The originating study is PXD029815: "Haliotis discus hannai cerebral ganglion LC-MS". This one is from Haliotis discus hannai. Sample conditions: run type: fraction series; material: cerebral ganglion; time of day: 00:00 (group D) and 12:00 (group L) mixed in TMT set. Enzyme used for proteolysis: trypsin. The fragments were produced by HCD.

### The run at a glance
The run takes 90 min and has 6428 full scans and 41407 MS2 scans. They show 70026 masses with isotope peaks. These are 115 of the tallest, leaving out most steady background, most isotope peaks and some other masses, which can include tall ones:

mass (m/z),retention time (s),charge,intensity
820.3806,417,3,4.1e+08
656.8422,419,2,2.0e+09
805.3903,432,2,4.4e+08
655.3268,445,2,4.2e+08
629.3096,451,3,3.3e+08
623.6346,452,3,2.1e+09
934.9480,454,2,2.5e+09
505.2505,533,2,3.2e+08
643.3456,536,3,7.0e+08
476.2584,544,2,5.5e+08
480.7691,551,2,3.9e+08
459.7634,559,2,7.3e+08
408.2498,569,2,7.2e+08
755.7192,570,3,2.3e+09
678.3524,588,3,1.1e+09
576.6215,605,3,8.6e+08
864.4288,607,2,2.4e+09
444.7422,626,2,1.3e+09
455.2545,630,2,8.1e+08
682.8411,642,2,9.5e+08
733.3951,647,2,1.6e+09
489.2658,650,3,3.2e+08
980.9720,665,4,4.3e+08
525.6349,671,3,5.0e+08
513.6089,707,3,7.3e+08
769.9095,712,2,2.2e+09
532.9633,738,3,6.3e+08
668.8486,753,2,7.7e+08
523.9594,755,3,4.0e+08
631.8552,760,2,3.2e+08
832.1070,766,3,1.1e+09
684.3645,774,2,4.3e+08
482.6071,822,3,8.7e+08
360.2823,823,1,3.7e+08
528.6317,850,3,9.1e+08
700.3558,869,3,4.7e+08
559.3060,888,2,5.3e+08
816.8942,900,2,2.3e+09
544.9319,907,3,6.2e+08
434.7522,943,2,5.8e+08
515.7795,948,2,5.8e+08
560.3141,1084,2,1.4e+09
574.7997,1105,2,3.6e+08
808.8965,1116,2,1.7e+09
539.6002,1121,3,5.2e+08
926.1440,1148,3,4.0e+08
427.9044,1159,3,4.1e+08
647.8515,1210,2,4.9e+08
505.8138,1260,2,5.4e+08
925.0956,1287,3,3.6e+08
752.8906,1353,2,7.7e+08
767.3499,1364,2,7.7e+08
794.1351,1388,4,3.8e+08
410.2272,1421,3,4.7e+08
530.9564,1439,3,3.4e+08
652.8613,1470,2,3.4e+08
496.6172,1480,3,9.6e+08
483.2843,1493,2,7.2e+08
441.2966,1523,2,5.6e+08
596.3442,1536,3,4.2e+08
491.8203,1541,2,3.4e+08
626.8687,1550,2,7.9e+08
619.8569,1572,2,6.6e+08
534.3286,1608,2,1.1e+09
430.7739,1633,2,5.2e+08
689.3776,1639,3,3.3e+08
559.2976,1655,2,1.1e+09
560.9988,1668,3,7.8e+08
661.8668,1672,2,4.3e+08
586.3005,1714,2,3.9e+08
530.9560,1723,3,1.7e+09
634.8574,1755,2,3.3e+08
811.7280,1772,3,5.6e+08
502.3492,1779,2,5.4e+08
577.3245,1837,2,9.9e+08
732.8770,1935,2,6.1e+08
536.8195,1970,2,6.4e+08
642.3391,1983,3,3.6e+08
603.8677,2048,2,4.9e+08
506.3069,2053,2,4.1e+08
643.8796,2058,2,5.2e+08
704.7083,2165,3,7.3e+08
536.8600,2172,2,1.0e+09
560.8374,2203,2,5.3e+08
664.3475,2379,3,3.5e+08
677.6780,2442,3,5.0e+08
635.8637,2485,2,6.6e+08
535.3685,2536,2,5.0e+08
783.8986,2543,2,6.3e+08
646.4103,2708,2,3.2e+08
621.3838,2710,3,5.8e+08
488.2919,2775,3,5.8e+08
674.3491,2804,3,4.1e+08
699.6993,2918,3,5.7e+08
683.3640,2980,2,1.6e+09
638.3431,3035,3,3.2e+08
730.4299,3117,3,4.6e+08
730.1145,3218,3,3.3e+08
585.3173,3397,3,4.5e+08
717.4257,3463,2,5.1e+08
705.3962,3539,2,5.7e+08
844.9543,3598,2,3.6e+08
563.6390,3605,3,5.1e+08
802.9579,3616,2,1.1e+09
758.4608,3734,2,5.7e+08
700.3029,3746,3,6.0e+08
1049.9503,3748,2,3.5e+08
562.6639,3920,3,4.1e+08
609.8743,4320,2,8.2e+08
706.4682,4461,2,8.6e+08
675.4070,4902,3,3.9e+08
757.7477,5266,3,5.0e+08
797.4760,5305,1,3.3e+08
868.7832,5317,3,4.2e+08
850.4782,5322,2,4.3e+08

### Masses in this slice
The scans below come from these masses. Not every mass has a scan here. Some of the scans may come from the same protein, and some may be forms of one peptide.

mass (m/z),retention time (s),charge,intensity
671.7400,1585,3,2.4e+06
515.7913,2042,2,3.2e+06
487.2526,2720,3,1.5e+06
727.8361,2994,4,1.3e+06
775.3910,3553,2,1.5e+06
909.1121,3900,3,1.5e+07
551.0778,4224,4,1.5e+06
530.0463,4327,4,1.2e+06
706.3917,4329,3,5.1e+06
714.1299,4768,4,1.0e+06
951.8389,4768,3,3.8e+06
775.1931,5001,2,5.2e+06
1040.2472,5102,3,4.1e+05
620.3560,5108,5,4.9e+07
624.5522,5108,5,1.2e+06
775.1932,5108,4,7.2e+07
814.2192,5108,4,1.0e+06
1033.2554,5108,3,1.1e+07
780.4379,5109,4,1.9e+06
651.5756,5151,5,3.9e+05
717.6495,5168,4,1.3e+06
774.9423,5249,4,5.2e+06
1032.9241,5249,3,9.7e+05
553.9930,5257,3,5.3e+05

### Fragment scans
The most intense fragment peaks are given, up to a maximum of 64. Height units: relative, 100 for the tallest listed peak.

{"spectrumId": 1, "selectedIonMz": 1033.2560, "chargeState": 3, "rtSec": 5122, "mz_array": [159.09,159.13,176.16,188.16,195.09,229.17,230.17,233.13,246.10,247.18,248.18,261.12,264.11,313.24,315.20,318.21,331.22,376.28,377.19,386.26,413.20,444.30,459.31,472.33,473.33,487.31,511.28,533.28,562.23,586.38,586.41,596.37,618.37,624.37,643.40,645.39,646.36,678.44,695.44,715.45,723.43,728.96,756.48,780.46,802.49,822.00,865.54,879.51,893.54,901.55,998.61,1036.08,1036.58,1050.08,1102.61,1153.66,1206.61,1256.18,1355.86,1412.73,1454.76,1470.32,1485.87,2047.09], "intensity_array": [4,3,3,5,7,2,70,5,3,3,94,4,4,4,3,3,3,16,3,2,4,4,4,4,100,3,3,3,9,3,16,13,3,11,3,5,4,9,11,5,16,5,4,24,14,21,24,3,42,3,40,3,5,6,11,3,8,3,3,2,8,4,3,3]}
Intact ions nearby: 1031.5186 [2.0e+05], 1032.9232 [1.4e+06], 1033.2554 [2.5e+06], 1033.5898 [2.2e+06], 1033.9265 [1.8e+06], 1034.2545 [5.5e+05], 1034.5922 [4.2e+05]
Peak labels:
ion	m/z
y(1) +K(+229.16)	376.28
y(2) +P	473.33
y(3) +L	586.41
y(4) +E	715.45
y(5) +S	802.49
y(6) +V	901.55
y(7) +P	998.61
y(8) +K(+229.16)	1355.86
y(8)²⁺	678.44
y(9)²⁺ +T	728.96
y(10)²⁺ +W	822.00
y(11)²⁺ +D	879.51
y(14)²⁺ +PYW	1102.61
b(3) +(+229.16)-HGS	511.28
b(4) +L	624.37
b(5) +V	723.43
b(6) +G	780.46
b(7) +I	893.54
b(9) +PY	1153.66
b(11) +WD	1454.76
b(14)²⁺ +WTK(+229.16)	1050.08
b(18)²⁺	1256.18
a(4)	596.37
a(5)	695.44
a(7)	865.54
internal PY-CO	233.13
internal PY	261.12
internal PVSE	413.20
internal TK(+229.16)	459.31
internal PYWD	562.23
internal WTK(+229.16)	645.39
W immonium	159.09
cleaved tag	230.17
Putative peptide: (+229.16)-HGSLVGIPYWDWTK(+229.16)PVSELPK(+229.16) selected as M+1
P(correct): 0.99
Protein: Hemocyanin type 1 (A0A7R6RYX0, Haliotis discus)

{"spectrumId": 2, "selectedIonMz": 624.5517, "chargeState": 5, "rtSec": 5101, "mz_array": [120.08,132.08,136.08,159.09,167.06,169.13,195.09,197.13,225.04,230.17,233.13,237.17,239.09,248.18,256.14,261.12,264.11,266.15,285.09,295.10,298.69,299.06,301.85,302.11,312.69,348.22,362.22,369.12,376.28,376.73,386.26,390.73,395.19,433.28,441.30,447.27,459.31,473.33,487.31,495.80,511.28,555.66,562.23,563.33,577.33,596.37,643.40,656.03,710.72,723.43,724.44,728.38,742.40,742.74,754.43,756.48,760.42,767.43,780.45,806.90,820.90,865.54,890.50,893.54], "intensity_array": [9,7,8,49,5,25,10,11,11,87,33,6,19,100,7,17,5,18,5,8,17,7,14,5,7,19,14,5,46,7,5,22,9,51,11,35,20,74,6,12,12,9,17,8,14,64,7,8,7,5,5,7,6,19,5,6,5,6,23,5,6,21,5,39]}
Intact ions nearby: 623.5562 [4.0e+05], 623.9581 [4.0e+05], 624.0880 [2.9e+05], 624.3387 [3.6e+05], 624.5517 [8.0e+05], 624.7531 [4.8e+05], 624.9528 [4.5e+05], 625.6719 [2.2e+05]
Peak labels:
ion	m/z
y(1) +K(+229.16)	376.28
y(2) +P	473.33
y(2)²⁺	237.17
y(10)³⁺	555.66
y(11)²⁺ +D	890.50
y(12)³⁺ +W	656.03
y(14)³⁺ +PY	742.74
b(3) +(+229.16)-HGS	511.28
b(3)²⁺	256.14
b(4)²⁺ +L	312.69
b(5) +V	723.43
b(5)²⁺	362.22
b(6) +G	780.45
b(6)²⁺	390.73
b(7) +I	893.54
b(7)²⁺	447.27
b(8)²⁺ +P	495.80
b(9)²⁺ +Y	577.33
a(7)	865.54
internal PYWD	562.23
internal DWTK(+229.16)	760.42
Y immonium	136.08
W immonium	159.09
cleaved tag	230.17
Putative peptide: (+229.16)-HGSLVGIPYWDWTK(+229.16)PVSELPK(+229.16), carrying a sodium ion in place of a proton (+21.982 Da) at an undetermined site
P(correct): 0.90
Protein: Hemocyanin type 1 (A0A7R6RYX0, Haliotis discus)

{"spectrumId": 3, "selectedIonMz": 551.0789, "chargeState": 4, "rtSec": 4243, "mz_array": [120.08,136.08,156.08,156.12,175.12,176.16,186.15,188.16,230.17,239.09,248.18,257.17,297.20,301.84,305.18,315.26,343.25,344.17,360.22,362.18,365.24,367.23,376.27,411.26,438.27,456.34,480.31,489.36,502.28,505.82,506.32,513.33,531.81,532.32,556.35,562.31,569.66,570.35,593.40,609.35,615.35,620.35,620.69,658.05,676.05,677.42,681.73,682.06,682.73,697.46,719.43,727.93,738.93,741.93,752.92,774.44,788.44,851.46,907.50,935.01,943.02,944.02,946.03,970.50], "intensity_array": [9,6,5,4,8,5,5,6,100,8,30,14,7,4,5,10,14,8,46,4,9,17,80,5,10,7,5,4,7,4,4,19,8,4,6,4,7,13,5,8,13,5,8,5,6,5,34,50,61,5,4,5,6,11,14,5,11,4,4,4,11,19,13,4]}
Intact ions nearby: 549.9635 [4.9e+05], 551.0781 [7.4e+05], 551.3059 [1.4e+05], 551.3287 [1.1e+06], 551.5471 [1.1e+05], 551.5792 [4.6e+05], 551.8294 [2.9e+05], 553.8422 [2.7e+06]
Peak labels:
ion	m/z
y(1) +K(+229.16)	376.27
y(2) +H	513.33
y(2)²⁺	257.17
y(4) +AL	697.46
y(7)²⁺ +ITE(+21.98)	531.81
y(11)³⁺	620.35
b(1) +(+229.16)-L	343.25
b(2) +Y	506.32
b(4)²⁺ +K(+229.16)F	505.82
b(5)²⁺ +E	570.35
b(7)²⁺ +IT	677.42
b(8)²⁺ +E(+21.98)	752.92
b(9)²⁺ +A	788.44
a(1)	315.26
F immonium	120.08
Y immonium	136.08
cleaved tag	230.17
y(11)³⁺ iso1	620.69
Putative peptide: (+229.16)-LYK(+229.16)FEITEALHK(+229.16) and a sodium ion in place of a proton (+21.982 Da), position not fixed by the fragments
P(correct): 0.90
Protein: Hemocyanin type 1 (A0A7R6RYX0, Haliotis discus)

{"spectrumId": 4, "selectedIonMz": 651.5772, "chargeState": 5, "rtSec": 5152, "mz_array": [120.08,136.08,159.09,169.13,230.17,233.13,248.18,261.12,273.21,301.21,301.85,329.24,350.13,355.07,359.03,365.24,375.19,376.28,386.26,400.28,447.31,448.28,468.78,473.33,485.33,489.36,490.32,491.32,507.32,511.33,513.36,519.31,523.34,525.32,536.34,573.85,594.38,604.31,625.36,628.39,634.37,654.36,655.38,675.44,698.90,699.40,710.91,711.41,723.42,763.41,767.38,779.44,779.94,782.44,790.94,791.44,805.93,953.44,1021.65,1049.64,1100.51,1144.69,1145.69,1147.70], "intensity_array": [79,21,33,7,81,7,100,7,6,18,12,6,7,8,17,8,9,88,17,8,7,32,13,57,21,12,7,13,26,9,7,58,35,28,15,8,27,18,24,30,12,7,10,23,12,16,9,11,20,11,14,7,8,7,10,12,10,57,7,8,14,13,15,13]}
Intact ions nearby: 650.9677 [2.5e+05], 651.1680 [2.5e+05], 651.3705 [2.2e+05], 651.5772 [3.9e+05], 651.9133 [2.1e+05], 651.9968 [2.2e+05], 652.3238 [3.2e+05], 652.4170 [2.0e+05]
Peak labels:
ion	m/z
y(1) +K(+229.16)	376.28
y(2) +P	473.33
b(7)²⁺	468.78
b(8) +I	1049.64
b(8)²⁺	525.32
b(9)²⁺ +P	573.85
b(10)²⁺ +Y	655.38
b(12)²⁺ +WD	805.93
a(8)	1021.65
Y immonium	136.08
W immonium	159.09
cleaved tag	230.17
Putative peptide: (+229.16)-RHGSLVGIPYWDWTK(+229.16)PVSELPK(+229.16) selected as M+1
P(correct): 0.90
Protein: Hemocyanin type 1 (A0A7R6RYX0, Haliotis discus)

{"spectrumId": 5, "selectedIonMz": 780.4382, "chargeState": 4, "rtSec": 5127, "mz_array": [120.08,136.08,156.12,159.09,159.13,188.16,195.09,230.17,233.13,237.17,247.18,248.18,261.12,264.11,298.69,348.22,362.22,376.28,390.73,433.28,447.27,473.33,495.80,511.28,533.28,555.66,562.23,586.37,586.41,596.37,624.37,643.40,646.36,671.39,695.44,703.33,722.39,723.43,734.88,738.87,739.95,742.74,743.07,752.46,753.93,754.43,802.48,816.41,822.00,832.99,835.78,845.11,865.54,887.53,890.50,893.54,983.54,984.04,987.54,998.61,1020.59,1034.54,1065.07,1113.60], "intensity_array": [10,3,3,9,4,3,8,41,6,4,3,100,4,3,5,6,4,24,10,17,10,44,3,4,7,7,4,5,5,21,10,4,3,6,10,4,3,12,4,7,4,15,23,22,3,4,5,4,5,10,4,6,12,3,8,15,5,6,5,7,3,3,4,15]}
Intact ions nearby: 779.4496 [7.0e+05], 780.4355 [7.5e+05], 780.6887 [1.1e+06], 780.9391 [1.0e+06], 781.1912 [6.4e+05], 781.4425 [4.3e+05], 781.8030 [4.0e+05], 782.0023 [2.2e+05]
Same neutral mass as scan 2, at another charge and at about the same time. A modification may sit on another residue here, which would move the fragments between the two sites. Recurring here: that scan's b(7), b(7)²⁺, b(8)²⁺, y(1), y(2), y(2)²⁺, y(11)²⁺ and y(14)³⁺.
Peak labels:
ion	m/z
y(1) +K(+229.16)	376.28
y(2) +P	473.33
y(2)²⁺	237.17
y(3) +L	586.41
y(5) +SE	802.48
y(7) +PV	998.61
y(10)²⁺ +WTK(+229.16)	822.00
y(11)²⁺ +D(+21.98)	890.50
y(12)²⁺ +W	983.54
y(13)²⁺ +Y	1065.07
y(14)²⁺ +P	1113.60
y(14)³⁺	742.74
b(3) +(+229.16)-HGS	511.28
b(4) +L	624.37
b(5) +V	723.43
b(5)²⁺	362.22
b(6)²⁺ +G	390.73
b(7) +I	893.54
b(7)²⁺	447.27
b(8)²⁺ +P	495.80
b(11)²⁺ +YWD(+21.98)	738.87
b(18)³⁺	845.11
a(4)	596.37
a(5)	695.44
a(7)	865.54
Y immonium	136.08
W immonium	159.09
cleaved tag	230.17
y(14)³⁺ iso1	743.07
y(12)²⁺ iso1	984.04
Putative peptide: (+229.16)-HGSLVGIPYWDWTK(+229.16)PVSELPK(+229.16), carrying a sodium ion in place of a proton (+21.982 Da) at an undetermined site
P(correct): 0.90
Protein: Hemocyanin type 1 (A0A7R6RYX0, Haliotis discus)

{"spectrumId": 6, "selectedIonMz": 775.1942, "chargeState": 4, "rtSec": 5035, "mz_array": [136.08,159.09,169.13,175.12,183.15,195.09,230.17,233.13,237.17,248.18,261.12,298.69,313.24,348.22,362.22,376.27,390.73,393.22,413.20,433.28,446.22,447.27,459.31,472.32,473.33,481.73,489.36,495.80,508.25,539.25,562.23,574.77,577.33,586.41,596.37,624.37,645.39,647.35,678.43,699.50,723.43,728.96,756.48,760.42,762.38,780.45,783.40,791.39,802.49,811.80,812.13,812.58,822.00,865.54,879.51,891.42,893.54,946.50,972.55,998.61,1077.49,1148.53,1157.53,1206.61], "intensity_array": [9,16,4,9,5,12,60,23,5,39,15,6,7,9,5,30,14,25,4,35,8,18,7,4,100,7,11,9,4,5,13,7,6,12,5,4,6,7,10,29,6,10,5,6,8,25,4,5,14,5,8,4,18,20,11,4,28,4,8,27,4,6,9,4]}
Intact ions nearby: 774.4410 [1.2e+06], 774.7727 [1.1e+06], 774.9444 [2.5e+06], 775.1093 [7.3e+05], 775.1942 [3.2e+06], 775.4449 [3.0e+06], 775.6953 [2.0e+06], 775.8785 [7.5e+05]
Peak labels:
ion	m/z
y(1) +K(+229.16)	376.27
y(2) +P	473.33
y(2)²⁺	237.17
y(3) +L	586.41
y(5) +SE	802.49
y(7) +PV	998.61
y(8)²⁺ +K(+229.16)	678.43
y(9)²⁺ +T	728.96
y(10)²⁺ +W	822.00
y(11)²⁺ +D	879.51
y(12)²⁺ +W	972.55
b(4)	624.37
b(5) +V	723.43
b(5)²⁺	362.22
b(6) +G	780.45
b(6)²⁺	390.73
b(7) +I	893.54
b(7)²⁺	447.27
b(8)²⁺ +P	495.80
b(9)²⁺ +Y	577.33
a(4)	596.37
a(7)	865.54
internal PY-CO	233.13
internal PY	261.12
internal PVSE	413.20
internal TK(+229.16)	459.31
internal PYWD	562.23
internal WTK(+229.16)	645.39
internal DWTK(+229.16)	760.42
Y immonium	136.08
W immonium	159.09
cleaved tag	230.17
Putative peptide: (+229.16)-HGSLVGIPYWDWTK(+229.16)PVSELPK(+229.16) selected as M+1
P(correct): 0.99
Protein: Hemocyanin type 1 (A0A7R6RYX0, Haliotis discus)

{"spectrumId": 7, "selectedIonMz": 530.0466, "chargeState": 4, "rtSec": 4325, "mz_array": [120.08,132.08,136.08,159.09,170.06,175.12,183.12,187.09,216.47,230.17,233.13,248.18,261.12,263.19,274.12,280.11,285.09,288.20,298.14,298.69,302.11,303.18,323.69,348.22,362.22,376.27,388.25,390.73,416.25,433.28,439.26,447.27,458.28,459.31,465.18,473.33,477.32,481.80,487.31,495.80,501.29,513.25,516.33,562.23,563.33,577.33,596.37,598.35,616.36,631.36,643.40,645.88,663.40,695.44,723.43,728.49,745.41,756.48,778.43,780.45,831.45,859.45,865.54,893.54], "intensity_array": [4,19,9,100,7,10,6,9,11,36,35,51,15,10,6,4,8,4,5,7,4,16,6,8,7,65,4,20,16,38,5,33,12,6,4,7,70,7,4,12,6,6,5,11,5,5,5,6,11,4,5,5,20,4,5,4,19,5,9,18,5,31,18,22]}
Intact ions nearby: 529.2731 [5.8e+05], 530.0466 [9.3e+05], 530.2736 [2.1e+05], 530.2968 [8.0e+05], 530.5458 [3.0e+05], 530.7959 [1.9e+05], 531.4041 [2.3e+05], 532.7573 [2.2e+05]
Compared with scan 2, this peptide measures about 1001.56 Da lighter. Shared peaks include scan 2's b(5)²⁺, b(6), b(6)²⁺, b(7), b(7)²⁺, b(8)²⁺, b(9)²⁺ and y(1).
Peak labels:
ion	m/z
y(1) +K(+229.16)	376.27
y(2) +T	477.32
y(3) +W	663.40
y(4) +D	778.43
b(5)	723.43
b(5)²⁺	362.22
b(6) +G	780.45
b(6)²⁺	390.73
b(7) +I	893.54
b(7)²⁺	447.27
b(8)²⁺ +P	495.80
b(9)²⁺ +Y	577.33
y(2)-H2O	459.31
y(3)-NH3²⁺	323.69
a(5)	695.44
a(7)	865.54
internal PY-CO	233.13
internal PY	261.12
internal WD-CO	274.12
internal WD	302.11
internal YWD	465.18
internal PYWD	562.23
Y immonium	136.08
W immonium	159.09
cleaved tag	230.17
Putative peptide: (+229.16)-HGSLVGIPYWDWTK(+229.16)
P(correct): 0.99
Protein: Hemocyanin type 1 (A0A7R6RYX0, Haliotis discus)

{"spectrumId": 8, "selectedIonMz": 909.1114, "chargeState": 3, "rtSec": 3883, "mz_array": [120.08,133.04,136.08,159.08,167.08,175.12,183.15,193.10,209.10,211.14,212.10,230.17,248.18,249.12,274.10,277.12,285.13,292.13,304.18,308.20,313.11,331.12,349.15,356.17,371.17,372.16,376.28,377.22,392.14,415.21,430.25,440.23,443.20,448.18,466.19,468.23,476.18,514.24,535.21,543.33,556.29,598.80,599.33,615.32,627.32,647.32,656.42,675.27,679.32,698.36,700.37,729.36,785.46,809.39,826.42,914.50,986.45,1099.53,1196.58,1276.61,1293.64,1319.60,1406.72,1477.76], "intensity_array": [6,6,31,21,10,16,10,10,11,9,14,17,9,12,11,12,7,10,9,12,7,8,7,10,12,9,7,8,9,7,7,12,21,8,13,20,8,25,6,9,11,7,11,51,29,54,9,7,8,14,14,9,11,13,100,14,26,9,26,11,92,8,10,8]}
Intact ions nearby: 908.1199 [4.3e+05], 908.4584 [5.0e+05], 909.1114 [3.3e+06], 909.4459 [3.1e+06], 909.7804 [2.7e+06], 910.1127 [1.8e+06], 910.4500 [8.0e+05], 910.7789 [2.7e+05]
Peak labels:
ion	m/z
y(1) +R	175.12
y(6)	615.32
y(7) +N	729.36
y(8) +P	826.42
y(9) +C(+57.02)	986.45
y(10) +L	1099.53
y(11) +P	1196.58
y(11)²⁺	598.80
y(12) +P	1293.64
y(12)²⁺	647.32
y(13) +L	1406.72
y(14) +A	1477.76
b(2) +SA	159.08
b(3) +D	274.10
b(4) +G	331.12
b(13)	1319.60
y(8)-NH3	809.39
y(12)-NH3	1276.61
b(4)-H2O	313.11
b(5)-H2O	476.18
b(7)-H2O	675.27
internal LP-CO	183.15
internal HA	209.10
internal LP	211.14
internal PN	212.10
internal FH	285.13
internal YQ	292.13
internal LPP	308.20
internal GYQ	349.15
internal FHA	356.17
internal PLC(+57.02)	371.17
internal SFH	372.16
internal ASFH	443.20
internal PPLC(+57.02)	468.23
internal PPLC(+57.02)PN	679.32
F immonium	120.08
C(cam) immonium	133.04
Y immonium	136.08
Putative peptide: SADGYQAIASFHALPPLC(+57.02)PNPSAANR
P(correct): 0.99
Protein: Hemocyanin type 1 (A0A7R6RYX0, Haliotis discus)

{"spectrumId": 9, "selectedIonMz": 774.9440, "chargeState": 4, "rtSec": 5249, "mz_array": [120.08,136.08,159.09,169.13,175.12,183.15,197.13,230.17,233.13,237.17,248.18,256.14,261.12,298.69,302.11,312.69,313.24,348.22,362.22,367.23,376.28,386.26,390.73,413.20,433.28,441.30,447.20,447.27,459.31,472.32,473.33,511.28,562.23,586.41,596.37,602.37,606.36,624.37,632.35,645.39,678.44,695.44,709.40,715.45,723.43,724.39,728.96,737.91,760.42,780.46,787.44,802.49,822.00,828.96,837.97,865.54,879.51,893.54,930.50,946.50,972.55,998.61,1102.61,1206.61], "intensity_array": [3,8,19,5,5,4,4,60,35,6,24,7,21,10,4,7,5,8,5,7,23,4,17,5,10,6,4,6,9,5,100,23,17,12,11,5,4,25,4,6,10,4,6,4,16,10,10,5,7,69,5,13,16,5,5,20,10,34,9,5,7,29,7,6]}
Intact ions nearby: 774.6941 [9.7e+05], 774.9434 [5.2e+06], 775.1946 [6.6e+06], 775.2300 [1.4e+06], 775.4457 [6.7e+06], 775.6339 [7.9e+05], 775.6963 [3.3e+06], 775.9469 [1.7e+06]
Relative to scan 2, this peptide measures about 21.98 Da lighter. Recurring here: that scan's b(5)²⁺, b(6), b(6)²⁺, b(7), b(7)²⁺, y(1), y(2) and y(2)²⁺. Shifted by that mass, divided by the ion's charge: that scan's y(11)²⁺ to 879.51.
Peak labels:
ion	m/z
y(1) +K(+229.16)	376.28
y(2) +P	473.33
y(2)²⁺	237.17
y(3) +L	586.41
y(4) +E	715.45
y(5) +S	802.49
y(7) +PV	998.61
y(8)²⁺ +K(+229.16)	678.44
y(9)²⁺ +T	728.96
y(10)²⁺ +W	822.00
y(11)²⁺ +D	879.51
y(12)²⁺ +W	972.55
y(14)²⁺ +PY	1102.61
b(1) +(+229.16)-H	367.23
b(3) +GS	511.28
b(3)²⁺	256.14
b(4) +L	624.37
b(4)²⁺	312.69
b(5) +V	723.43
b(5)²⁺	362.22
b(6) +G	780.46
b(6)²⁺	390.73
b(7) +I	893.54
b(7)²⁺	447.27
b(4)-H2O	606.36
a(4)	596.37
a(5)	695.44
a(7)	865.54
internal PV-CO	169.13
internal PV	197.13
internal PY-CO	233.13
internal PY	261.12
internal WD	302.11
internal PVSE	413.20
internal TK(+229.16)-H2O	441.30
internal PYW	447.20
internal TK(+229.16)	459.31
internal PYWD	562.23
internal WTK(+229.16)	645.39
internal DWTK(+229.16)	760.42
Y immonium	136.08
W immonium	159.09
cleaved tag	230.17
Putative peptide: (+229.16)-HGSLVGIPYWDWTK(+229.16)PVSELPK(+229.16)
P(correct): 0.99
Protein: Hemocyanin type 1 (A0A7R6RYX0, Haliotis discus)

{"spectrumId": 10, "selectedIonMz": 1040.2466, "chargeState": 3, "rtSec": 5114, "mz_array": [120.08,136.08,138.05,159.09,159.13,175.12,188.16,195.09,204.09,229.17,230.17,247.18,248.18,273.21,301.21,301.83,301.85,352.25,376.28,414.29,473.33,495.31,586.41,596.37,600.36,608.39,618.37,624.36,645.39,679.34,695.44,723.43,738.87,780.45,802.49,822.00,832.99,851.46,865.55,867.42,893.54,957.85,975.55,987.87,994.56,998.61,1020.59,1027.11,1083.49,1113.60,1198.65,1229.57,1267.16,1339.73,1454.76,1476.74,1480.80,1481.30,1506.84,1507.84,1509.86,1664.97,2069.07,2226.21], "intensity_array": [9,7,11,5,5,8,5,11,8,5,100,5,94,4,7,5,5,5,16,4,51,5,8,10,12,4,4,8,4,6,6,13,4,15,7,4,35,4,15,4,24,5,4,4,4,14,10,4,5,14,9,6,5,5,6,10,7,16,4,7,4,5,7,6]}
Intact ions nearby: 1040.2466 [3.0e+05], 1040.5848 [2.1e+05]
Same neutral mass as scan 2, at another charge and at about the same time. A modification may sit on another residue here, which would move the fragments between the two sites. The peaks in common include scan 2's b(5), b(6), b(7), y(1) and y(2).
Peak labels:
ion	m/z
y(1) +K(+229.16)	376.28
y(2) +P	473.33
y(3) +L	586.41
y(5) +SE	802.49
y(7) +PV	998.61
y(10)²⁺ +WTK(+229.16)	822.00
y(14)	2226.21
y(14)²⁺	1113.60
y(16)²⁺ +GI	1198.65
b(4)	624.36
b(5) +V	723.43
b(6) +G	780.45
b(7) +I	893.54
b(10) +PYW	1339.73
b(11) +D(+21.98)	1476.74
b(11)²⁺	738.87
b(18)²⁺	1267.16
a(4)	596.37
a(5)	695.44
a(7)	865.55
internal WTK(+229.16)	645.39
Y immonium	136.08
W immonium	159.09
cleaved tag	230.17
Putative peptide: (+229.16)-HGSLVGIPYWDWTK(+229.16)PVSELPK(+229.16) with a sodium ion in place of a proton (+21.982 Da) (unlocalised)
P(correct): 0.90
Protein: Hemocyanin type 1 (A0A7R6RYX0, Haliotis discus)

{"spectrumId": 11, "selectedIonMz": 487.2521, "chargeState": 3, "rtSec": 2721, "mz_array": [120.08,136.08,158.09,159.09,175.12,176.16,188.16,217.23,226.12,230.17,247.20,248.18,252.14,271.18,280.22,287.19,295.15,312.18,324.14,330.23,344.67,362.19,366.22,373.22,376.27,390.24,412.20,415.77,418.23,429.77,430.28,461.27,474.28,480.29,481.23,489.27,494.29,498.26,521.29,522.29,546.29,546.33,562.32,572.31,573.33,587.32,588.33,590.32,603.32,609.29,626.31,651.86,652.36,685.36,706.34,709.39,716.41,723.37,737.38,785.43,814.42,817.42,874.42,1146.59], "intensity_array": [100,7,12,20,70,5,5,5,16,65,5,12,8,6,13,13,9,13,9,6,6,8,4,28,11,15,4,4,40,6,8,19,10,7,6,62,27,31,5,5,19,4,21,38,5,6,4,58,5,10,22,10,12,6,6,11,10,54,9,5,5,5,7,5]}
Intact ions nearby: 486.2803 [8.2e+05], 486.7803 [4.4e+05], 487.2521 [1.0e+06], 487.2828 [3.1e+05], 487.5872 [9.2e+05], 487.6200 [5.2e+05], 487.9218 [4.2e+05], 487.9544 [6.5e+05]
Peak labels:
ion	m/z
y(1) +R	175.12
y(2) +H	312.18
y(3) +W	498.26
y(4) +Q	626.31
y(5) +P	723.37
y(5)²⁺	362.19
b(1) +(+229.16)-G	287.19
b(2) +M	418.23
b(3) +A	489.27
b(4) +T	590.32
b(5) +F	737.38
y(1)-NH3	158.09
y(2)-NH3	295.15
y(3)-NH3	481.23
y(4)-NH3	609.29
y(5)-NH3	706.34
b(4)-H2O	572.31
a(2)	390.24
a(3)	461.27
a(4)	562.32
a(5)	709.39
internal PQ	226.12
internal WH	324.14
internal PQW	412.20
F immonium	120.08
W immonium	159.09
cleaved tag	230.17
Putative peptide: (+229.16)-GMATFPQWHR
P(correct): 0.99
Protein: Hemocyanin type 1 (A0A7R6RYX0, Haliotis discus)

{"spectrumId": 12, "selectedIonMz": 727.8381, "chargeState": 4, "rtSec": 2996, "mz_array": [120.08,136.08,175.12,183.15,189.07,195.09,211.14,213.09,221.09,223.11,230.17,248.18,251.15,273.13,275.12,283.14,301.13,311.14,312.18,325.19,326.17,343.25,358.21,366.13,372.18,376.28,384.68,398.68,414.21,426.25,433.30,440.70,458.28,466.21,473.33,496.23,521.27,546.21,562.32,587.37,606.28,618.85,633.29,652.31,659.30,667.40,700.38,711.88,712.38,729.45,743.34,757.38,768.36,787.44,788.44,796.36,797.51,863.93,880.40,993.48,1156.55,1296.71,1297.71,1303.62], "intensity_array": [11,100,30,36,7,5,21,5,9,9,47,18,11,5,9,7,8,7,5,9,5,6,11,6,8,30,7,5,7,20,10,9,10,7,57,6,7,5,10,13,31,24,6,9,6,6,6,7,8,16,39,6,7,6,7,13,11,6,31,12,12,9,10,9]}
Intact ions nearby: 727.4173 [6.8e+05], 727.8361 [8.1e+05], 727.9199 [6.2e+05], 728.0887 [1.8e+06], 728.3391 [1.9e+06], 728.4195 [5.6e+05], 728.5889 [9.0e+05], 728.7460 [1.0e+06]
Peak labels:
ion	m/z
y(1) +R	175.12
y(5)	606.28
y(6) +H	743.34
y(6)²⁺	372.18
y(7) +H	880.40
y(7)²⁺	440.70
y(8) +I	993.48
y(9) +Y	1156.55
y(10) +F	1303.62
y(10)²⁺	652.31
y(12)²⁺ +PI	757.38
b(2) +YG	221.09
b(5) +MGH	546.21
b(6) +L	659.30
b(7) +H	796.36
b(7)²⁺	398.68
b(19)³⁺	768.36
internal DPI	326.17
internal PIF	358.21
internal SYD	366.13
internal LHY	414.21
internal PIFY	521.27
F immonium	120.08
Y immonium	136.08
Putative peptide: YGMGHLHYASYDPIFYIHHSQTDR
P(correct): 0.99
Protein: Hemocyanin type 1 (A0A7R6RYX0, Haliotis discus)

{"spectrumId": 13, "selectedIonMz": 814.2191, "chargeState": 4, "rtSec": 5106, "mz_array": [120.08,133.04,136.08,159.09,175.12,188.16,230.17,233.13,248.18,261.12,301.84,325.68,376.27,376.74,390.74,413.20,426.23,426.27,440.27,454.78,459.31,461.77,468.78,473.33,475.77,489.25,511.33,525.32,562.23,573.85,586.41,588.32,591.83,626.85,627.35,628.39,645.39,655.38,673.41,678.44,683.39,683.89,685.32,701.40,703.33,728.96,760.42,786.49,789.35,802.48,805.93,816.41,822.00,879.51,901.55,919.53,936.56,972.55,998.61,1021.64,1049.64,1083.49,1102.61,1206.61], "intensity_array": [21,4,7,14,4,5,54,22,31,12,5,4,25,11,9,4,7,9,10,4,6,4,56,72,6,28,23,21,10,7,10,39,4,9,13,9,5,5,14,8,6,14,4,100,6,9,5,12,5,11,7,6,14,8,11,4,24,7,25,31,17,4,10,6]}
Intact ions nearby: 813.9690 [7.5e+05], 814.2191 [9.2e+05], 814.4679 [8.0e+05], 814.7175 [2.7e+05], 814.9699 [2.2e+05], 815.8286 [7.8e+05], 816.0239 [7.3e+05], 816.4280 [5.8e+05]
Peak labels:
ion	m/z
y(1) +K(+229.16)	376.27
y(2) +P	473.33
y(3) +L	586.41
y(5) +SE	802.48
y(6) +V	901.55
y(7) +P	998.61
y(8)²⁺ +K(+229.16)	678.44
y(9)²⁺ +T	728.96
y(10)²⁺ +W	822.00
y(11)²⁺ +D	879.51
y(12)²⁺ +W	972.55
y(14)²⁺ +PY	1102.61
b(5)²⁺	390.74
b(6)²⁺ +V	440.27
b(7) +G	936.56
b(7)²⁺	468.78
b(8) +I	1049.64
b(8)²⁺	525.32
b(9)²⁺ +P	573.85
b(10)²⁺ +Y	655.38
b(12)²⁺ +WD	805.93
b(4)-NH3²⁺	325.68
b(7)-NH3	919.53
a(8)	1021.64
internal PY-CO	233.13
internal PY	261.12
internal PVSE	413.20
internal TK(+229.16)	459.31
internal PYWD	562.23
internal WTK(+229.16)	645.39
internal DWTK(+229.16)	760.42
Y immonium	136.08
W immonium	159.09
cleaved tag	230.17
Putative peptide: (+229.16)-RHGSLVGIPYWDWTK(+229.16)PVSELPK(+229.16) selected as M+1
P(correct): 0.99
Protein: Hemocyanin type 1 (A0A7R6RYX0, Haliotis discus)

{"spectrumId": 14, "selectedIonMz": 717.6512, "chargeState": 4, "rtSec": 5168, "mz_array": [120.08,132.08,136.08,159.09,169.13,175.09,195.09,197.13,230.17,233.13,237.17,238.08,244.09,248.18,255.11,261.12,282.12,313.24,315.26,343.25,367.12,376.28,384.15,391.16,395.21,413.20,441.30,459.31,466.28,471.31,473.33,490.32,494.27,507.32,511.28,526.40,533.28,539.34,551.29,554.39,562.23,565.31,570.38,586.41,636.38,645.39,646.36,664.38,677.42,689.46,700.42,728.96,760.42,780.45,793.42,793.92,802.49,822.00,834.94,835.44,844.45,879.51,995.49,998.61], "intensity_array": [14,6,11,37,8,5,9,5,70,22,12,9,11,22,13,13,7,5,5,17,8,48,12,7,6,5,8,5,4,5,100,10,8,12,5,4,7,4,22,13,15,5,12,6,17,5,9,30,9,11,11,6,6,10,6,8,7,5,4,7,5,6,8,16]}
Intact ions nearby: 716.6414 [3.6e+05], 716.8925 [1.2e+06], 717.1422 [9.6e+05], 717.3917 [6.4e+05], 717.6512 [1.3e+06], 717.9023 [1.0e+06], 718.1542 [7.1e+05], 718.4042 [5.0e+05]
Against scan 9, this peptide measures about 229.17 Da lighter. Shared peaks include that scan's y(2), y(2)²⁺, y(3), y(5), y(7), y(9)²⁺, y(10)²⁺ and y(11)²⁺. Shifted by that mass: scan 9's b(3) to 282.12, b(5) to 494.27, b(6) to 551.29, b(7) to 664.38.
Peak labels:
ion	m/z
y(1) +K(+229.16)	376.28
y(2) +P	473.33
y(2)²⁺	237.17
y(3) +L	586.41
y(5) +SE	802.49
y(7) +PV	998.61
y(9)²⁺ +TK(+229.16)	728.96
y(10)²⁺ +W	822.00
y(11)²⁺ +D	879.51
b(2) +HG	195.09
b(3) +S	282.12
b(4) +L	395.21
b(5) +V	494.27
b(6) +G	551.29
b(7) +I	664.38
b(6)-H2O	533.28
b(7)-H2O	646.36
a(5)	466.28
a(7)	636.38
internal PV-CO	169.13
internal PV	197.13
internal PY-CO	233.13
internal PY	261.12
internal PVSE	413.20
internal TK(+229.16)-H2O	441.30
internal TK(+229.16)	459.31
internal PYWD	562.23
internal WTK(+229.16)	645.39
internal DWTK(+229.16)	760.42
Y immonium	136.08
W immonium	159.09
cleaved tag	230.17
Putative peptide: HGSLVGIPYWDWTK(+229.16)PVSELPK(+229.16)
P(correct): 0.99
Protein: Hemocyanin type 1 (A0A7R6RYX0, Haliotis discus)

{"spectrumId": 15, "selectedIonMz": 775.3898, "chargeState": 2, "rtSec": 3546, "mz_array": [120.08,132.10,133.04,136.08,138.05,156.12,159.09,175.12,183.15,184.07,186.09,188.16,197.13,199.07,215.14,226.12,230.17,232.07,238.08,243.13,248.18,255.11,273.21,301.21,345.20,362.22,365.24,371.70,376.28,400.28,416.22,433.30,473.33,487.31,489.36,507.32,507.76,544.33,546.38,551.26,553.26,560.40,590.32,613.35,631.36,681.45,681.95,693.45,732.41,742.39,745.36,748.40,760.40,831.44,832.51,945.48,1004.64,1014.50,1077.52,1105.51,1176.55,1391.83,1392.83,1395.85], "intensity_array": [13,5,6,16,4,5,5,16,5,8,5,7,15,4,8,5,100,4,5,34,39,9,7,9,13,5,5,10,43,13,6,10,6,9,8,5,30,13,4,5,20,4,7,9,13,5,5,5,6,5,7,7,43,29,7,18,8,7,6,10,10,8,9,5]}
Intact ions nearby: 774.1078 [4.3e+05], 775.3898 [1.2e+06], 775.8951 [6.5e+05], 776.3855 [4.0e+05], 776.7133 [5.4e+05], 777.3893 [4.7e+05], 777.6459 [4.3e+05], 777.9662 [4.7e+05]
Peak labels:
ion	m/z
y(1) +L	132.10
b(2) +(+229.16)-GL	400.28
b(3) +S	487.31
b(4) +G	544.33
b(5) +S	631.36
b(6) +E	760.40
b(7) +A	831.44
b(8) +N	945.48
b(9) +C(+57.02)	1105.51
b(10) +A	1176.55
y(2)-H2O	243.13
b(5)-H2O	613.35
b(6)-H2O	742.39
a(6)	732.41
a(9)	1077.52
C(cam) immonium	133.04
cleaved tag	230.17
Putative peptide: (+229.16)-GLSGSEANC(+57.02)AIEL
P(correct): 0.99
Protein: Hemocyanin type 1 (A0A7R6RYX0, Haliotis discus)

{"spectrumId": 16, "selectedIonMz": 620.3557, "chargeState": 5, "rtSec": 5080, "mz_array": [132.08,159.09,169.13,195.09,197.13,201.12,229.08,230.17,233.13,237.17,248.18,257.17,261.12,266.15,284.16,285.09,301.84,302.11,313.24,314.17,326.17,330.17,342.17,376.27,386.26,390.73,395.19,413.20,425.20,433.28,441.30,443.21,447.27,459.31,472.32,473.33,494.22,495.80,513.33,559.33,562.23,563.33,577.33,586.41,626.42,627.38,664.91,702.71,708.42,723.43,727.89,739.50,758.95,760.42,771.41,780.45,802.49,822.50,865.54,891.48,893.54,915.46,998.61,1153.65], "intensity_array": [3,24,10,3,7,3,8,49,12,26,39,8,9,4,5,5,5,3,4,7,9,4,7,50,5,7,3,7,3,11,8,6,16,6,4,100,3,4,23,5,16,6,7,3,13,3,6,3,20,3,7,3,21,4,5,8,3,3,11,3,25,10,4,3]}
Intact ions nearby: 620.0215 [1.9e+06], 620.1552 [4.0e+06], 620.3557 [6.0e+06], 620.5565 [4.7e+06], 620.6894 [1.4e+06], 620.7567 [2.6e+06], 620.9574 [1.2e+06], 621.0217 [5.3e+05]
Peak labels:
ion	m/z
y(1) +K(+229.16)	376.27
y(2) +P	473.33
y(2)²⁺	237.17
y(3) +L	586.41
y(5) +SE	802.49
y(7) +PV	998.61
b(5)	723.43
b(6) +G	780.45
b(6)²⁺	390.73
b(7) +I	893.54
b(7)²⁺	447.27
b(8)²⁺ +P	495.80
b(9) +Y	1153.65
b(9)²⁺	577.33
b(11)²⁺ +WD	727.89
a(7)	865.54
internal PV-CO	169.13
internal PV	197.13
internal SL	201.12
internal PY-CO	233.13
internal PY	261.12
internal PVS-H2O	266.15
internal PVS	284.16
internal WD	302.11
internal SEL	330.17
internal PVSE	413.20
internal TK(+229.16)-H2O	441.30
internal TK(+229.16)	459.31
internal PYWD	562.23
internal DWTK(+229.16)	760.42
W immonium	159.09
cleaved tag	230.17
Putative peptide: (+229.16)-HGSLVGIPYWDWTK(+229.16)PVSELPK(+229.16) selected as M+1
P(correct): 0.99
Protein: Hemocyanin type 1 (A0A7R6RYX0, Haliotis discus)

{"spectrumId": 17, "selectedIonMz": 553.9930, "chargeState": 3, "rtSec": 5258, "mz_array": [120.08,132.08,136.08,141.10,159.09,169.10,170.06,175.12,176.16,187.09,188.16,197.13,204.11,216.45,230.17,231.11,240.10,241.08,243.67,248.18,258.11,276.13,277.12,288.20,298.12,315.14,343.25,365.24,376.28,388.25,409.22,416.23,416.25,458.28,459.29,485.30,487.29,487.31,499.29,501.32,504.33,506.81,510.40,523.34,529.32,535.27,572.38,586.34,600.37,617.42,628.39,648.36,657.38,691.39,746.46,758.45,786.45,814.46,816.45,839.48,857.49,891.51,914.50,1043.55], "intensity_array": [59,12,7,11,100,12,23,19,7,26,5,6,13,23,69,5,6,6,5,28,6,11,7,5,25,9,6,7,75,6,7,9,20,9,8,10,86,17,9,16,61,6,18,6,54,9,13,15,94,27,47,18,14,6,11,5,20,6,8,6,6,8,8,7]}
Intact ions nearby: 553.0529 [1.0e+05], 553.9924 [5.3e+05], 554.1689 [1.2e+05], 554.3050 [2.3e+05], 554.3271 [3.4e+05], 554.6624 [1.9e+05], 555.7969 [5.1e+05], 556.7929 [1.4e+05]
Peak labels:
ion	m/z
y(1) +K(+229.16)	376.28
y(2) +Q	504.33
y(3) +L	617.42
y(4) +E	746.46
b(1) +(+229.16)-W	416.25
b(2) +A	487.29
b(3) +I	600.37
b(4) +W	786.45
b(5) +Q	914.50
b(6) +E	1043.55
y(2)-NH3	487.31
y(5)-NH3	857.49
a(1)	388.25
a(2)	459.29
a(3)	572.38
a(4)	758.45
internal QE-H2O	240.10
internal QE	258.11
internal WQ	315.14
W immonium	159.09
cleaved tag	230.17
Putative peptide: (+229.16)-WAIWQELQK(+229.16)
P(correct): 0.99
Protein: Hemocyanin type 1 (A0A7R6RYX0, Haliotis discus)

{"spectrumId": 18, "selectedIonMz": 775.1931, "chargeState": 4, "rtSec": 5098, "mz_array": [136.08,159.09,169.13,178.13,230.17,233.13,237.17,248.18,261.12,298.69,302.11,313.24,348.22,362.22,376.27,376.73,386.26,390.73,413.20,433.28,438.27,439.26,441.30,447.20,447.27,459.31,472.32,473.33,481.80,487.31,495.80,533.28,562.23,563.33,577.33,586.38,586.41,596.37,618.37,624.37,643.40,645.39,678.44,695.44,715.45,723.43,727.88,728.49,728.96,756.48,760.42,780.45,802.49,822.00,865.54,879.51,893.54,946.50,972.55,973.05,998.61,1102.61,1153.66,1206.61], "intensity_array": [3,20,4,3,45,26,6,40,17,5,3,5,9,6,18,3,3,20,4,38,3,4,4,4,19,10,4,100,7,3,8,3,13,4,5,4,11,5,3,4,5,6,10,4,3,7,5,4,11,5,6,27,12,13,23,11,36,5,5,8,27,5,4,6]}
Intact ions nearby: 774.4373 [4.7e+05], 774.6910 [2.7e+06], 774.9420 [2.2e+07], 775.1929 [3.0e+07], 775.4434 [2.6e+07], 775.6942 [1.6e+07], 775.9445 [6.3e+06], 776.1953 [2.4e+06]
Peak labels:
ion	m/z
y(1) +K(+229.16)	376.27
y(2) +P	473.33
y(2)²⁺	237.17
y(3) +L	586.41
y(4) +E	715.45
y(5) +S	802.49
y(7) +PV	998.61
y(8)²⁺ +K(+229.16)	678.44
y(9)²⁺ +T	728.96
y(10)²⁺ +W	822.00
y(11)²⁺ +D	879.51
y(12)²⁺ +W	972.55
y(14)²⁺ +PY	1102.61
b(4)	624.37
b(5) +V	723.43
b(5)²⁺	362.22
b(6) +G	780.45
b(6)²⁺	390.73
b(7) +I	893.54
b(7)²⁺	447.27
b(8)²⁺ +P	495.80
b(9) +Y	1153.66
b(9)²⁺	577.33
b(11)²⁺ +WD	727.88
b(7)-H2O²⁺	438.27
a(4)	596.37
a(5)	695.44
a(7)	865.54
internal PY-CO	233.13
internal PY	261.12
internal WD	302.11
internal PVSE	413.20
internal TK(+229.16)-H2O	441.30
internal PYW	447.20
internal TK(+229.16)	459.31
internal PYWD	562.23
internal WTK(+229.16)	645.39
internal DWTK(+229.16)	760.42
Y immonium	136.08
W immonium	159.09
cleaved tag	230.17
y(12)²⁺ iso1	973.05
Putative peptide: (+229.16)-HGSLVGIPYWDWTK(+229.16)PVSELPK(+229.16) selected as M+1
P(correct): 0.99
Protein: Hemocyanin type 1 (A0A7R6RYX0, Haliotis discus)

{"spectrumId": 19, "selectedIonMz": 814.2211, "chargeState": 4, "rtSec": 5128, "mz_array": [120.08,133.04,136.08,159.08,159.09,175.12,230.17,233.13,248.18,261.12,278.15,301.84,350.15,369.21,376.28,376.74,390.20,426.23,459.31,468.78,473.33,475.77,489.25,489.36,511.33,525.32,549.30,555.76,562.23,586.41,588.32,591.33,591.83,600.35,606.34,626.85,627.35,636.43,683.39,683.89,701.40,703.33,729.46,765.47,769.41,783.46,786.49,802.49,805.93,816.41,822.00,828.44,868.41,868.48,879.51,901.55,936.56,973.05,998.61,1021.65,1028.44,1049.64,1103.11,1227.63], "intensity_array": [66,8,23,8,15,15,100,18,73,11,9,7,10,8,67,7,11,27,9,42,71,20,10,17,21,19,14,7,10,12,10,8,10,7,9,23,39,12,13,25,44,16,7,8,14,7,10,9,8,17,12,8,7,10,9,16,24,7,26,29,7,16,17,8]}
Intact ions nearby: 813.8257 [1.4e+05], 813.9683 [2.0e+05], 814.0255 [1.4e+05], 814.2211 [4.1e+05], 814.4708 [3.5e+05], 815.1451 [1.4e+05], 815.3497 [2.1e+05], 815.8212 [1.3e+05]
Peak labels:
ion	m/z
y(1) +K(+229.16)	376.28
y(2) +P	473.33
y(3) +L	586.41
y(5) +SE	802.49
y(6) +V	901.55
y(7) +P	998.61
y(10)²⁺ +WTK(+229.16)	822.00
y(11)²⁺ +D	879.51
b(7)	936.56
b(7)²⁺	468.78
b(8) +I	1049.64
b(8)²⁺	525.32
b(12)²⁺	805.93
a(8)	1021.65
internal PYWD	562.23
Y immonium	136.08
W immonium	159.09
cleaved tag	230.17
Putative peptide: (+229.16)-RHGSLVGIPYWDWTK(+229.16)PVSELPK(+229.16) selected as M+1
P(correct): 0.90
Protein: Hemocyanin type 1 (A0A7R6RYX0, Haliotis discus)

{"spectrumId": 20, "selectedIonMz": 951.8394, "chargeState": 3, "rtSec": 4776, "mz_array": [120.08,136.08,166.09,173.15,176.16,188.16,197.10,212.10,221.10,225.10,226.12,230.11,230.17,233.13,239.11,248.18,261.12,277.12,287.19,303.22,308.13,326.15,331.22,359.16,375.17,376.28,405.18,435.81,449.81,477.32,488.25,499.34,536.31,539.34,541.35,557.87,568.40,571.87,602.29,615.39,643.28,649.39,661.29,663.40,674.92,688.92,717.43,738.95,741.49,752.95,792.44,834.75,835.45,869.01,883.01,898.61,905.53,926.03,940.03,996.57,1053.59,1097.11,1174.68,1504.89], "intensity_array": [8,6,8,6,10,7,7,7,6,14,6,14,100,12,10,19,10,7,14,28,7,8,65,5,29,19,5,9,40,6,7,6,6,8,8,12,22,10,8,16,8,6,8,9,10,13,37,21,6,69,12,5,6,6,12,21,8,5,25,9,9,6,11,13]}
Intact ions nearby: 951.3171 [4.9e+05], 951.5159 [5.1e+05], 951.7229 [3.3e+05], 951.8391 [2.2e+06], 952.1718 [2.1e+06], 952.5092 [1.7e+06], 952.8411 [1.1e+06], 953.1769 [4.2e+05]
Peak labels:
ion	m/z
y(1) +F	166.09
y(5)	661.29
b(1) +(+229.16)-T	331.22
b(3) +PL	541.35
b(4) +K(+229.16)	898.61
b(4)²⁺	449.81
b(6)²⁺ +PF	571.87
b(7)²⁺ +S	615.39
b(8)²⁺ +F	688.92
b(9)²⁺ +G	717.43
b(10) +A	1504.89
b(10)²⁺	752.95
b(12)²⁺ +PY	883.01
b(13)²⁺ +N	940.03
b(14)²⁺ +L	996.57
b(15)²⁺ +N	1053.59
b(16)²⁺ +S	1097.11
y(2)-H2O	277.12
y(3)-H2O	405.18
y(5)-H2O	643.28
a(1)	303.22
internal SH-CO	197.10
internal TQ-H2O	212.10
internal HT-H2O	221.10
internal SH	225.10
internal GAP	226.12
internal TQ	230.11
internal PY-CO	233.13
internal HT	239.11
internal PY	261.12
internal SHT-H2O	308.13
internal SHT	326.15
internal TQE	359.16
internal PYN	375.17
internal PYNL	488.25
internal PLK(+229.16)	568.40
internal PYNLN	602.29
F immonium	120.08
Y immonium	136.08
cleaved tag	230.17
Putative peptide: (+229.16)-TPLK(+229.16)PFSFGAPYNLNSHTQEF
P(correct): 0.99
Protein: Hemocyanin type 1 (A0A7R6RYX0, Haliotis discus)

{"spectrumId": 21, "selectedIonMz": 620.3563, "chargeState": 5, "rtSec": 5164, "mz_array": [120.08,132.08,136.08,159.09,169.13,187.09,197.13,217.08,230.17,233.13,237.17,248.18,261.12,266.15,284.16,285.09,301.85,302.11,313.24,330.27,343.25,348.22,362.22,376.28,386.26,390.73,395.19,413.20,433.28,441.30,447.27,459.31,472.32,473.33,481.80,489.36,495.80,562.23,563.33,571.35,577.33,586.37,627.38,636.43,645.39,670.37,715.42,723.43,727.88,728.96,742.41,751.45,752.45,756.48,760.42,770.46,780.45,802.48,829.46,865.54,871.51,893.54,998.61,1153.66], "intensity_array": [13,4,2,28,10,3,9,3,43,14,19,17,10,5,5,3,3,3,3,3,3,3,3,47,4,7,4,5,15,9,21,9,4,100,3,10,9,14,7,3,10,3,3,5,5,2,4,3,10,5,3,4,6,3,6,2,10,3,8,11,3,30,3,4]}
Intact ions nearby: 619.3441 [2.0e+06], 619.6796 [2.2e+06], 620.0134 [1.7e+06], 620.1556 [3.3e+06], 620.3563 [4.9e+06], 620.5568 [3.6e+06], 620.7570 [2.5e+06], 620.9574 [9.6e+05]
Peak labels:
ion	m/z
y(1) +K(+229.16)	376.28
y(2) +P	473.33
y(2)²⁺	237.17
y(5) +SEL	802.48
y(7) +PV	998.61
y(9)²⁺ +TK(+229.16)	728.96
b(5)	723.43
b(5)²⁺	362.22
b(6) +G	780.45
b(6)²⁺	390.73
b(7) +I	893.54
b(7)²⁺	447.27
b(8)²⁺ +P	495.80
b(9) +Y	1153.66
b(9)²⁺	577.33
b(10)²⁺ +W	670.37
b(11)²⁺ +D	727.88
a(7)	865.54
internal PV-CO	169.13
internal PV	197.13
internal SE	217.08
internal PY-CO	233.13
internal PY	261.12
internal PVS-H2O	266.15
internal PVS	284.16
internal WD	302.11
internal PVSE	413.20
internal TK(+229.16)-H2O	441.30
internal TK(+229.16)	459.31
internal PYWD	562.23
internal WTK(+229.16)-H2O	627.38
internal WTK(+229.16)	645.39
internal DWTK(+229.16)	760.42
Y immonium	136.08
W immonium	159.09
cleaved tag	230.17
Putative peptide: (+229.16)-HGSLVGIPYWDWTK(+229.16)PVSELPK(+229.16) selected as M+1
P(correct): 0.99
Protein: Hemocyanin type 1 (A0A7R6RYX0, Haliotis discus)

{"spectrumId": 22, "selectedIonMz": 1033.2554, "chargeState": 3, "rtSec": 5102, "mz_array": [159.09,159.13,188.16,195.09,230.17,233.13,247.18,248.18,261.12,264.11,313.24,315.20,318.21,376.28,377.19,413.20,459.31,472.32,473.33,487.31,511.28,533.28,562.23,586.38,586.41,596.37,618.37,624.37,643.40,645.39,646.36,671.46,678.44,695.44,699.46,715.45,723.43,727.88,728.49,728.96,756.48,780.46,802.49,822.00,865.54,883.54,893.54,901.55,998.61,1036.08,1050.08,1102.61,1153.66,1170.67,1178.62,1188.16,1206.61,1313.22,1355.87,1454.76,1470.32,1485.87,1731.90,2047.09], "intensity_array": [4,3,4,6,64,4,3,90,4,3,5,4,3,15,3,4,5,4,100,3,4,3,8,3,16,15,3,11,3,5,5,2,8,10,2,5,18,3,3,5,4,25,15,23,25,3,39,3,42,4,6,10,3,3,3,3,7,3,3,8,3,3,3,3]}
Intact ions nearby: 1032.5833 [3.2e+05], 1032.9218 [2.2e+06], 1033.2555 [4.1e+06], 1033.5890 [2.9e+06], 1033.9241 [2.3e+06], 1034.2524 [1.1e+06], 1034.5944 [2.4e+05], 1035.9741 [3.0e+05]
Peak labels:
ion	m/z
y(1) +K(+229.16)	376.28
y(2) +P	473.33
y(3) +L	586.41
y(4) +E	715.45
y(5) +S	802.49
y(6) +V	901.55
y(7) +P	998.61
y(8) +K(+229.16)	1355.87
y(8)²⁺	678.44
y(9)²⁺ +T	728.96
y(10)²⁺ +W	822.00
y(14)²⁺	1102.61
b(3) +(+229.16)-HGS	511.28
b(4) +L	624.37
b(5) +V	723.43
b(6) +G	780.46
b(7) +I	893.54
b(9) +PY	1153.66
b(11) +WD	1454.76
b(11)²⁺	727.88
b(14)²⁺ +WTK(+229.16)	1050.08
y(6)-H2O	883.54
a(4)	596.37
a(5)	695.44
a(7)	865.54
internal PY-CO	233.13
internal PY	261.12
internal PVSE	413.20
internal TK(+229.16)	459.31
internal PYWD	562.23
internal WTK(+229.16)	645.39
W immonium	159.09
cleaved tag	230.17
Putative peptide: (+229.16)-HGSLVGIPYWDWTK(+229.16)PVSELPK(+229.16) selected as M+1
P(correct): 0.99
Protein: Hemocyanin type 1 (A0A7R6RYX0, Haliotis discus)

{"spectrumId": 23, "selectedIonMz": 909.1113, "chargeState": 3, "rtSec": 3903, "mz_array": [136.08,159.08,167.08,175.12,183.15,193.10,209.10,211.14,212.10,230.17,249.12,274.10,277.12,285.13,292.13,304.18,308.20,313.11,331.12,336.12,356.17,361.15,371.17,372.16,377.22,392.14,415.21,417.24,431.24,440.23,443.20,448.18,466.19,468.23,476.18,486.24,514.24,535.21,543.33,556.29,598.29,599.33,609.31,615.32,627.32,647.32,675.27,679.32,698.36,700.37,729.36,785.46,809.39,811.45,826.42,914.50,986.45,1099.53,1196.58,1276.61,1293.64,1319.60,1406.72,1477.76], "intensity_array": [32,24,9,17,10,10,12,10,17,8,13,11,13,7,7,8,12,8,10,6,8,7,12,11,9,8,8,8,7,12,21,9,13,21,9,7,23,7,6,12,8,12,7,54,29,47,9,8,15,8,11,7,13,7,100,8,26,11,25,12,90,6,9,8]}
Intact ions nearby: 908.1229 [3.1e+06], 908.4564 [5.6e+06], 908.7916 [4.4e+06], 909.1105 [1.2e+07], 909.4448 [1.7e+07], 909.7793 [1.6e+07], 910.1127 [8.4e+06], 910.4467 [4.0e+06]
The same precursor as scan 8 and at about the same time. Recurring here: that scan's y(8), y(9), y(10), y(11), y(12), y(12)²⁺, y(13) and y(14).
Peak labels:
ion	m/z
y(1) +R	175.12
y(4) +AAN	431.24
y(6) +PS	615.32
y(7) +N	729.36
y(8) +P	826.42
y(9) +C(+57.02)	986.45
y(10) +L	1099.53
y(11) +P	1196.58
y(12) +P	1293.64
y(12)²⁺	647.32
y(13) +L	1406.72
y(14) +A	1477.76
b(2) +SA	159.08
b(3) +D	274.10
b(4) +G	331.12
b(13)	1319.60
y(6)-NH3	598.29
y(8)-NH3	809.39
y(12)-NH3	1276.61
b(4)-H2O	313.11
b(5)-H2O	476.18
b(7)-H2O	675.27
internal LP-CO	183.15
internal HA	209.10
internal LP	211.14
internal PN	212.10
internal FH	285.13
internal YQ	292.13
internal LPP	308.20
internal DGY	336.12
internal FHA	356.17
internal PLC(+57.02)	371.17
internal SFH	372.16
internal ASFH	443.20
internal PPLC(+57.02)	468.23
internal PPLC(+57.02)PN	679.32
Y immonium	136.08
Putative peptide: SADGYQAIASFHALPPLC(+57.02)PNPSAANR
P(correct): 0.99
Protein: Hemocyanin type 1 (A0A7R6RYX0, Haliotis discus)

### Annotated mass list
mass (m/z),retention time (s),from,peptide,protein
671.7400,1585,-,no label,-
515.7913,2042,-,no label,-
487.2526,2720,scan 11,(+229.16)-GMATFPQWHR,Hemocyanin type 1 (A0A7R6RYX0)
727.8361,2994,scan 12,YGMGHLHYASYDPIFYIHHSQTDR,Hemocyanin type 1 (A0A7R6RYX0)
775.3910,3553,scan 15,(+229.16)-GLSGSEANC(+57.02)AIEL,Hemocyanin type 1 (A0A7R6RYX0)
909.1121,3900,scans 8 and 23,SADGYQAIASFHALPPLC(+57.02)PNPSAANR,Hemocyanin type 1 (A0A7R6RYX0)
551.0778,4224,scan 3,"(+229.16)-LYK(+229.16)FEITEALHK(+229.16) and a sodium ion in place of a proton (+21.982 Da), position not fixed by the fragments",Hemocyanin type 1 (A0A7R6RYX0)
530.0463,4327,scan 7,(+229.16)-HGSLVGIPYWDWTK(+229.16),Hemocyanin type 1 (A0A7R6RYX0)
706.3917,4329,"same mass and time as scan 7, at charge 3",(+229.16)-HGSLVGIPYWDWTK(+229.16),Hemocyanin type 1 (A0A7R6RYX0)
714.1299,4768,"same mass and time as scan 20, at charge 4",(+229.16)-TPLK(+229.16)PFSFGAPYNLNSHTQEF,Hemocyanin type 1 (A0A7R6RYX0)
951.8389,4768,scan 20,(+229.16)-TPLK(+229.16)PFSFGAPYNLNSHTQEF,Hemocyanin type 1 (A0A7R6RYX0)
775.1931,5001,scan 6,(+229.16)-HGSLVGIPYWDWTK(+229.16)PVSELPK(+229.16) selected as M+1,Hemocyanin type 1 (A0A7R6RYX0)
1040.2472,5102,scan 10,(+229.16)-HGSLVGIPYWDWTK(+229.16)PVSELPK(+229.16) + a sodium ion in place of a proton (+21.982 Da) (site open),Hemocyanin type 1 (A0A7R6RYX0)
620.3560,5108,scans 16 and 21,(+229.16)-HGSLVGIPYWDWTK(+229.16)PVSELPK(+229.16) selected as M+1,Hemocyanin type 1 (A0A7R6RYX0)
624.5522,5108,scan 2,"(+229.16)-HGSLVGIPYWDWTK(+229.16)PVSELPK(+229.16) plus a sodium ion in place of a proton (+21.982 Da), site not determined",Hemocyanin type 1 (A0A7R6RYX0)
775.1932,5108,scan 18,(+229.16)-HGSLVGIPYWDWTK(+229.16)PVSELPK(+229.16) selected as M+1,Hemocyanin type 1 (A0A7R6RYX0)
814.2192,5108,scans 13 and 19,(+229.16)-RHGSLVGIPYWDWTK(+229.16)PVSELPK(+229.16) selected as M+1,Hemocyanin type 1 (A0A7R6RYX0)
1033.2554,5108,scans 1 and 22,(+229.16)-HGSLVGIPYWDWTK(+229.16)PVSELPK(+229.16) selected as M+1,Hemocyanin type 1 (A0A7R6RYX0)
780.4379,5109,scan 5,(+229.16)-HGSLVGIPYWDWTK(+229.16)PVSELPK(+229.16) + a sodium ion in place of a proton (+21.982 Da) (site open),Hemocyanin type 1 (A0A7R6RYX0)
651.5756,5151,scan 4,(+229.16)-RHGSLVGIPYWDWTK(+229.16)PVSELPK(+229.16) selected as M+1,Hemocyanin type 1 (A0A7R6RYX0)
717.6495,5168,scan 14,HGSLVGIPYWDWTK(+229.16)PVSELPK(+229.16),Hemocyanin type 1 (A0A7R6RYX0)
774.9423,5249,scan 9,(+229.16)-HGSLVGIPYWDWTK(+229.16)PVSELPK(+229.16),Hemocyanin type 1 (A0A7R6RYX0)
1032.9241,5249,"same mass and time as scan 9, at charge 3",(+229.16)-HGSLVGIPYWDWTK(+229.16)PVSELPK(+229.16),Hemocyanin type 1 (A0A7R6RYX0)
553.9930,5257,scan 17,(+229.16)-WAIWQELQK(+229.16),Hemocyanin type 1 (A0A7R6RYX0)

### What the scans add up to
- Scans 1, 2, 3, 4, 5, 6, 7, 8, 9, 10, 11, 12, 13, 14, 15, 16, 17, 18, 19, 20, 21, 22 and 23: 10 peptides of Hemocyanin type 1 (A0A7R6RYX0, Haliotis discus). These scans cover residues 1620-1631, 1712-1737, 1744-1753, 1765-1786, 1879-1902, 1904-1912, 1915-1927 and 1930-1950 of its 3420 residues.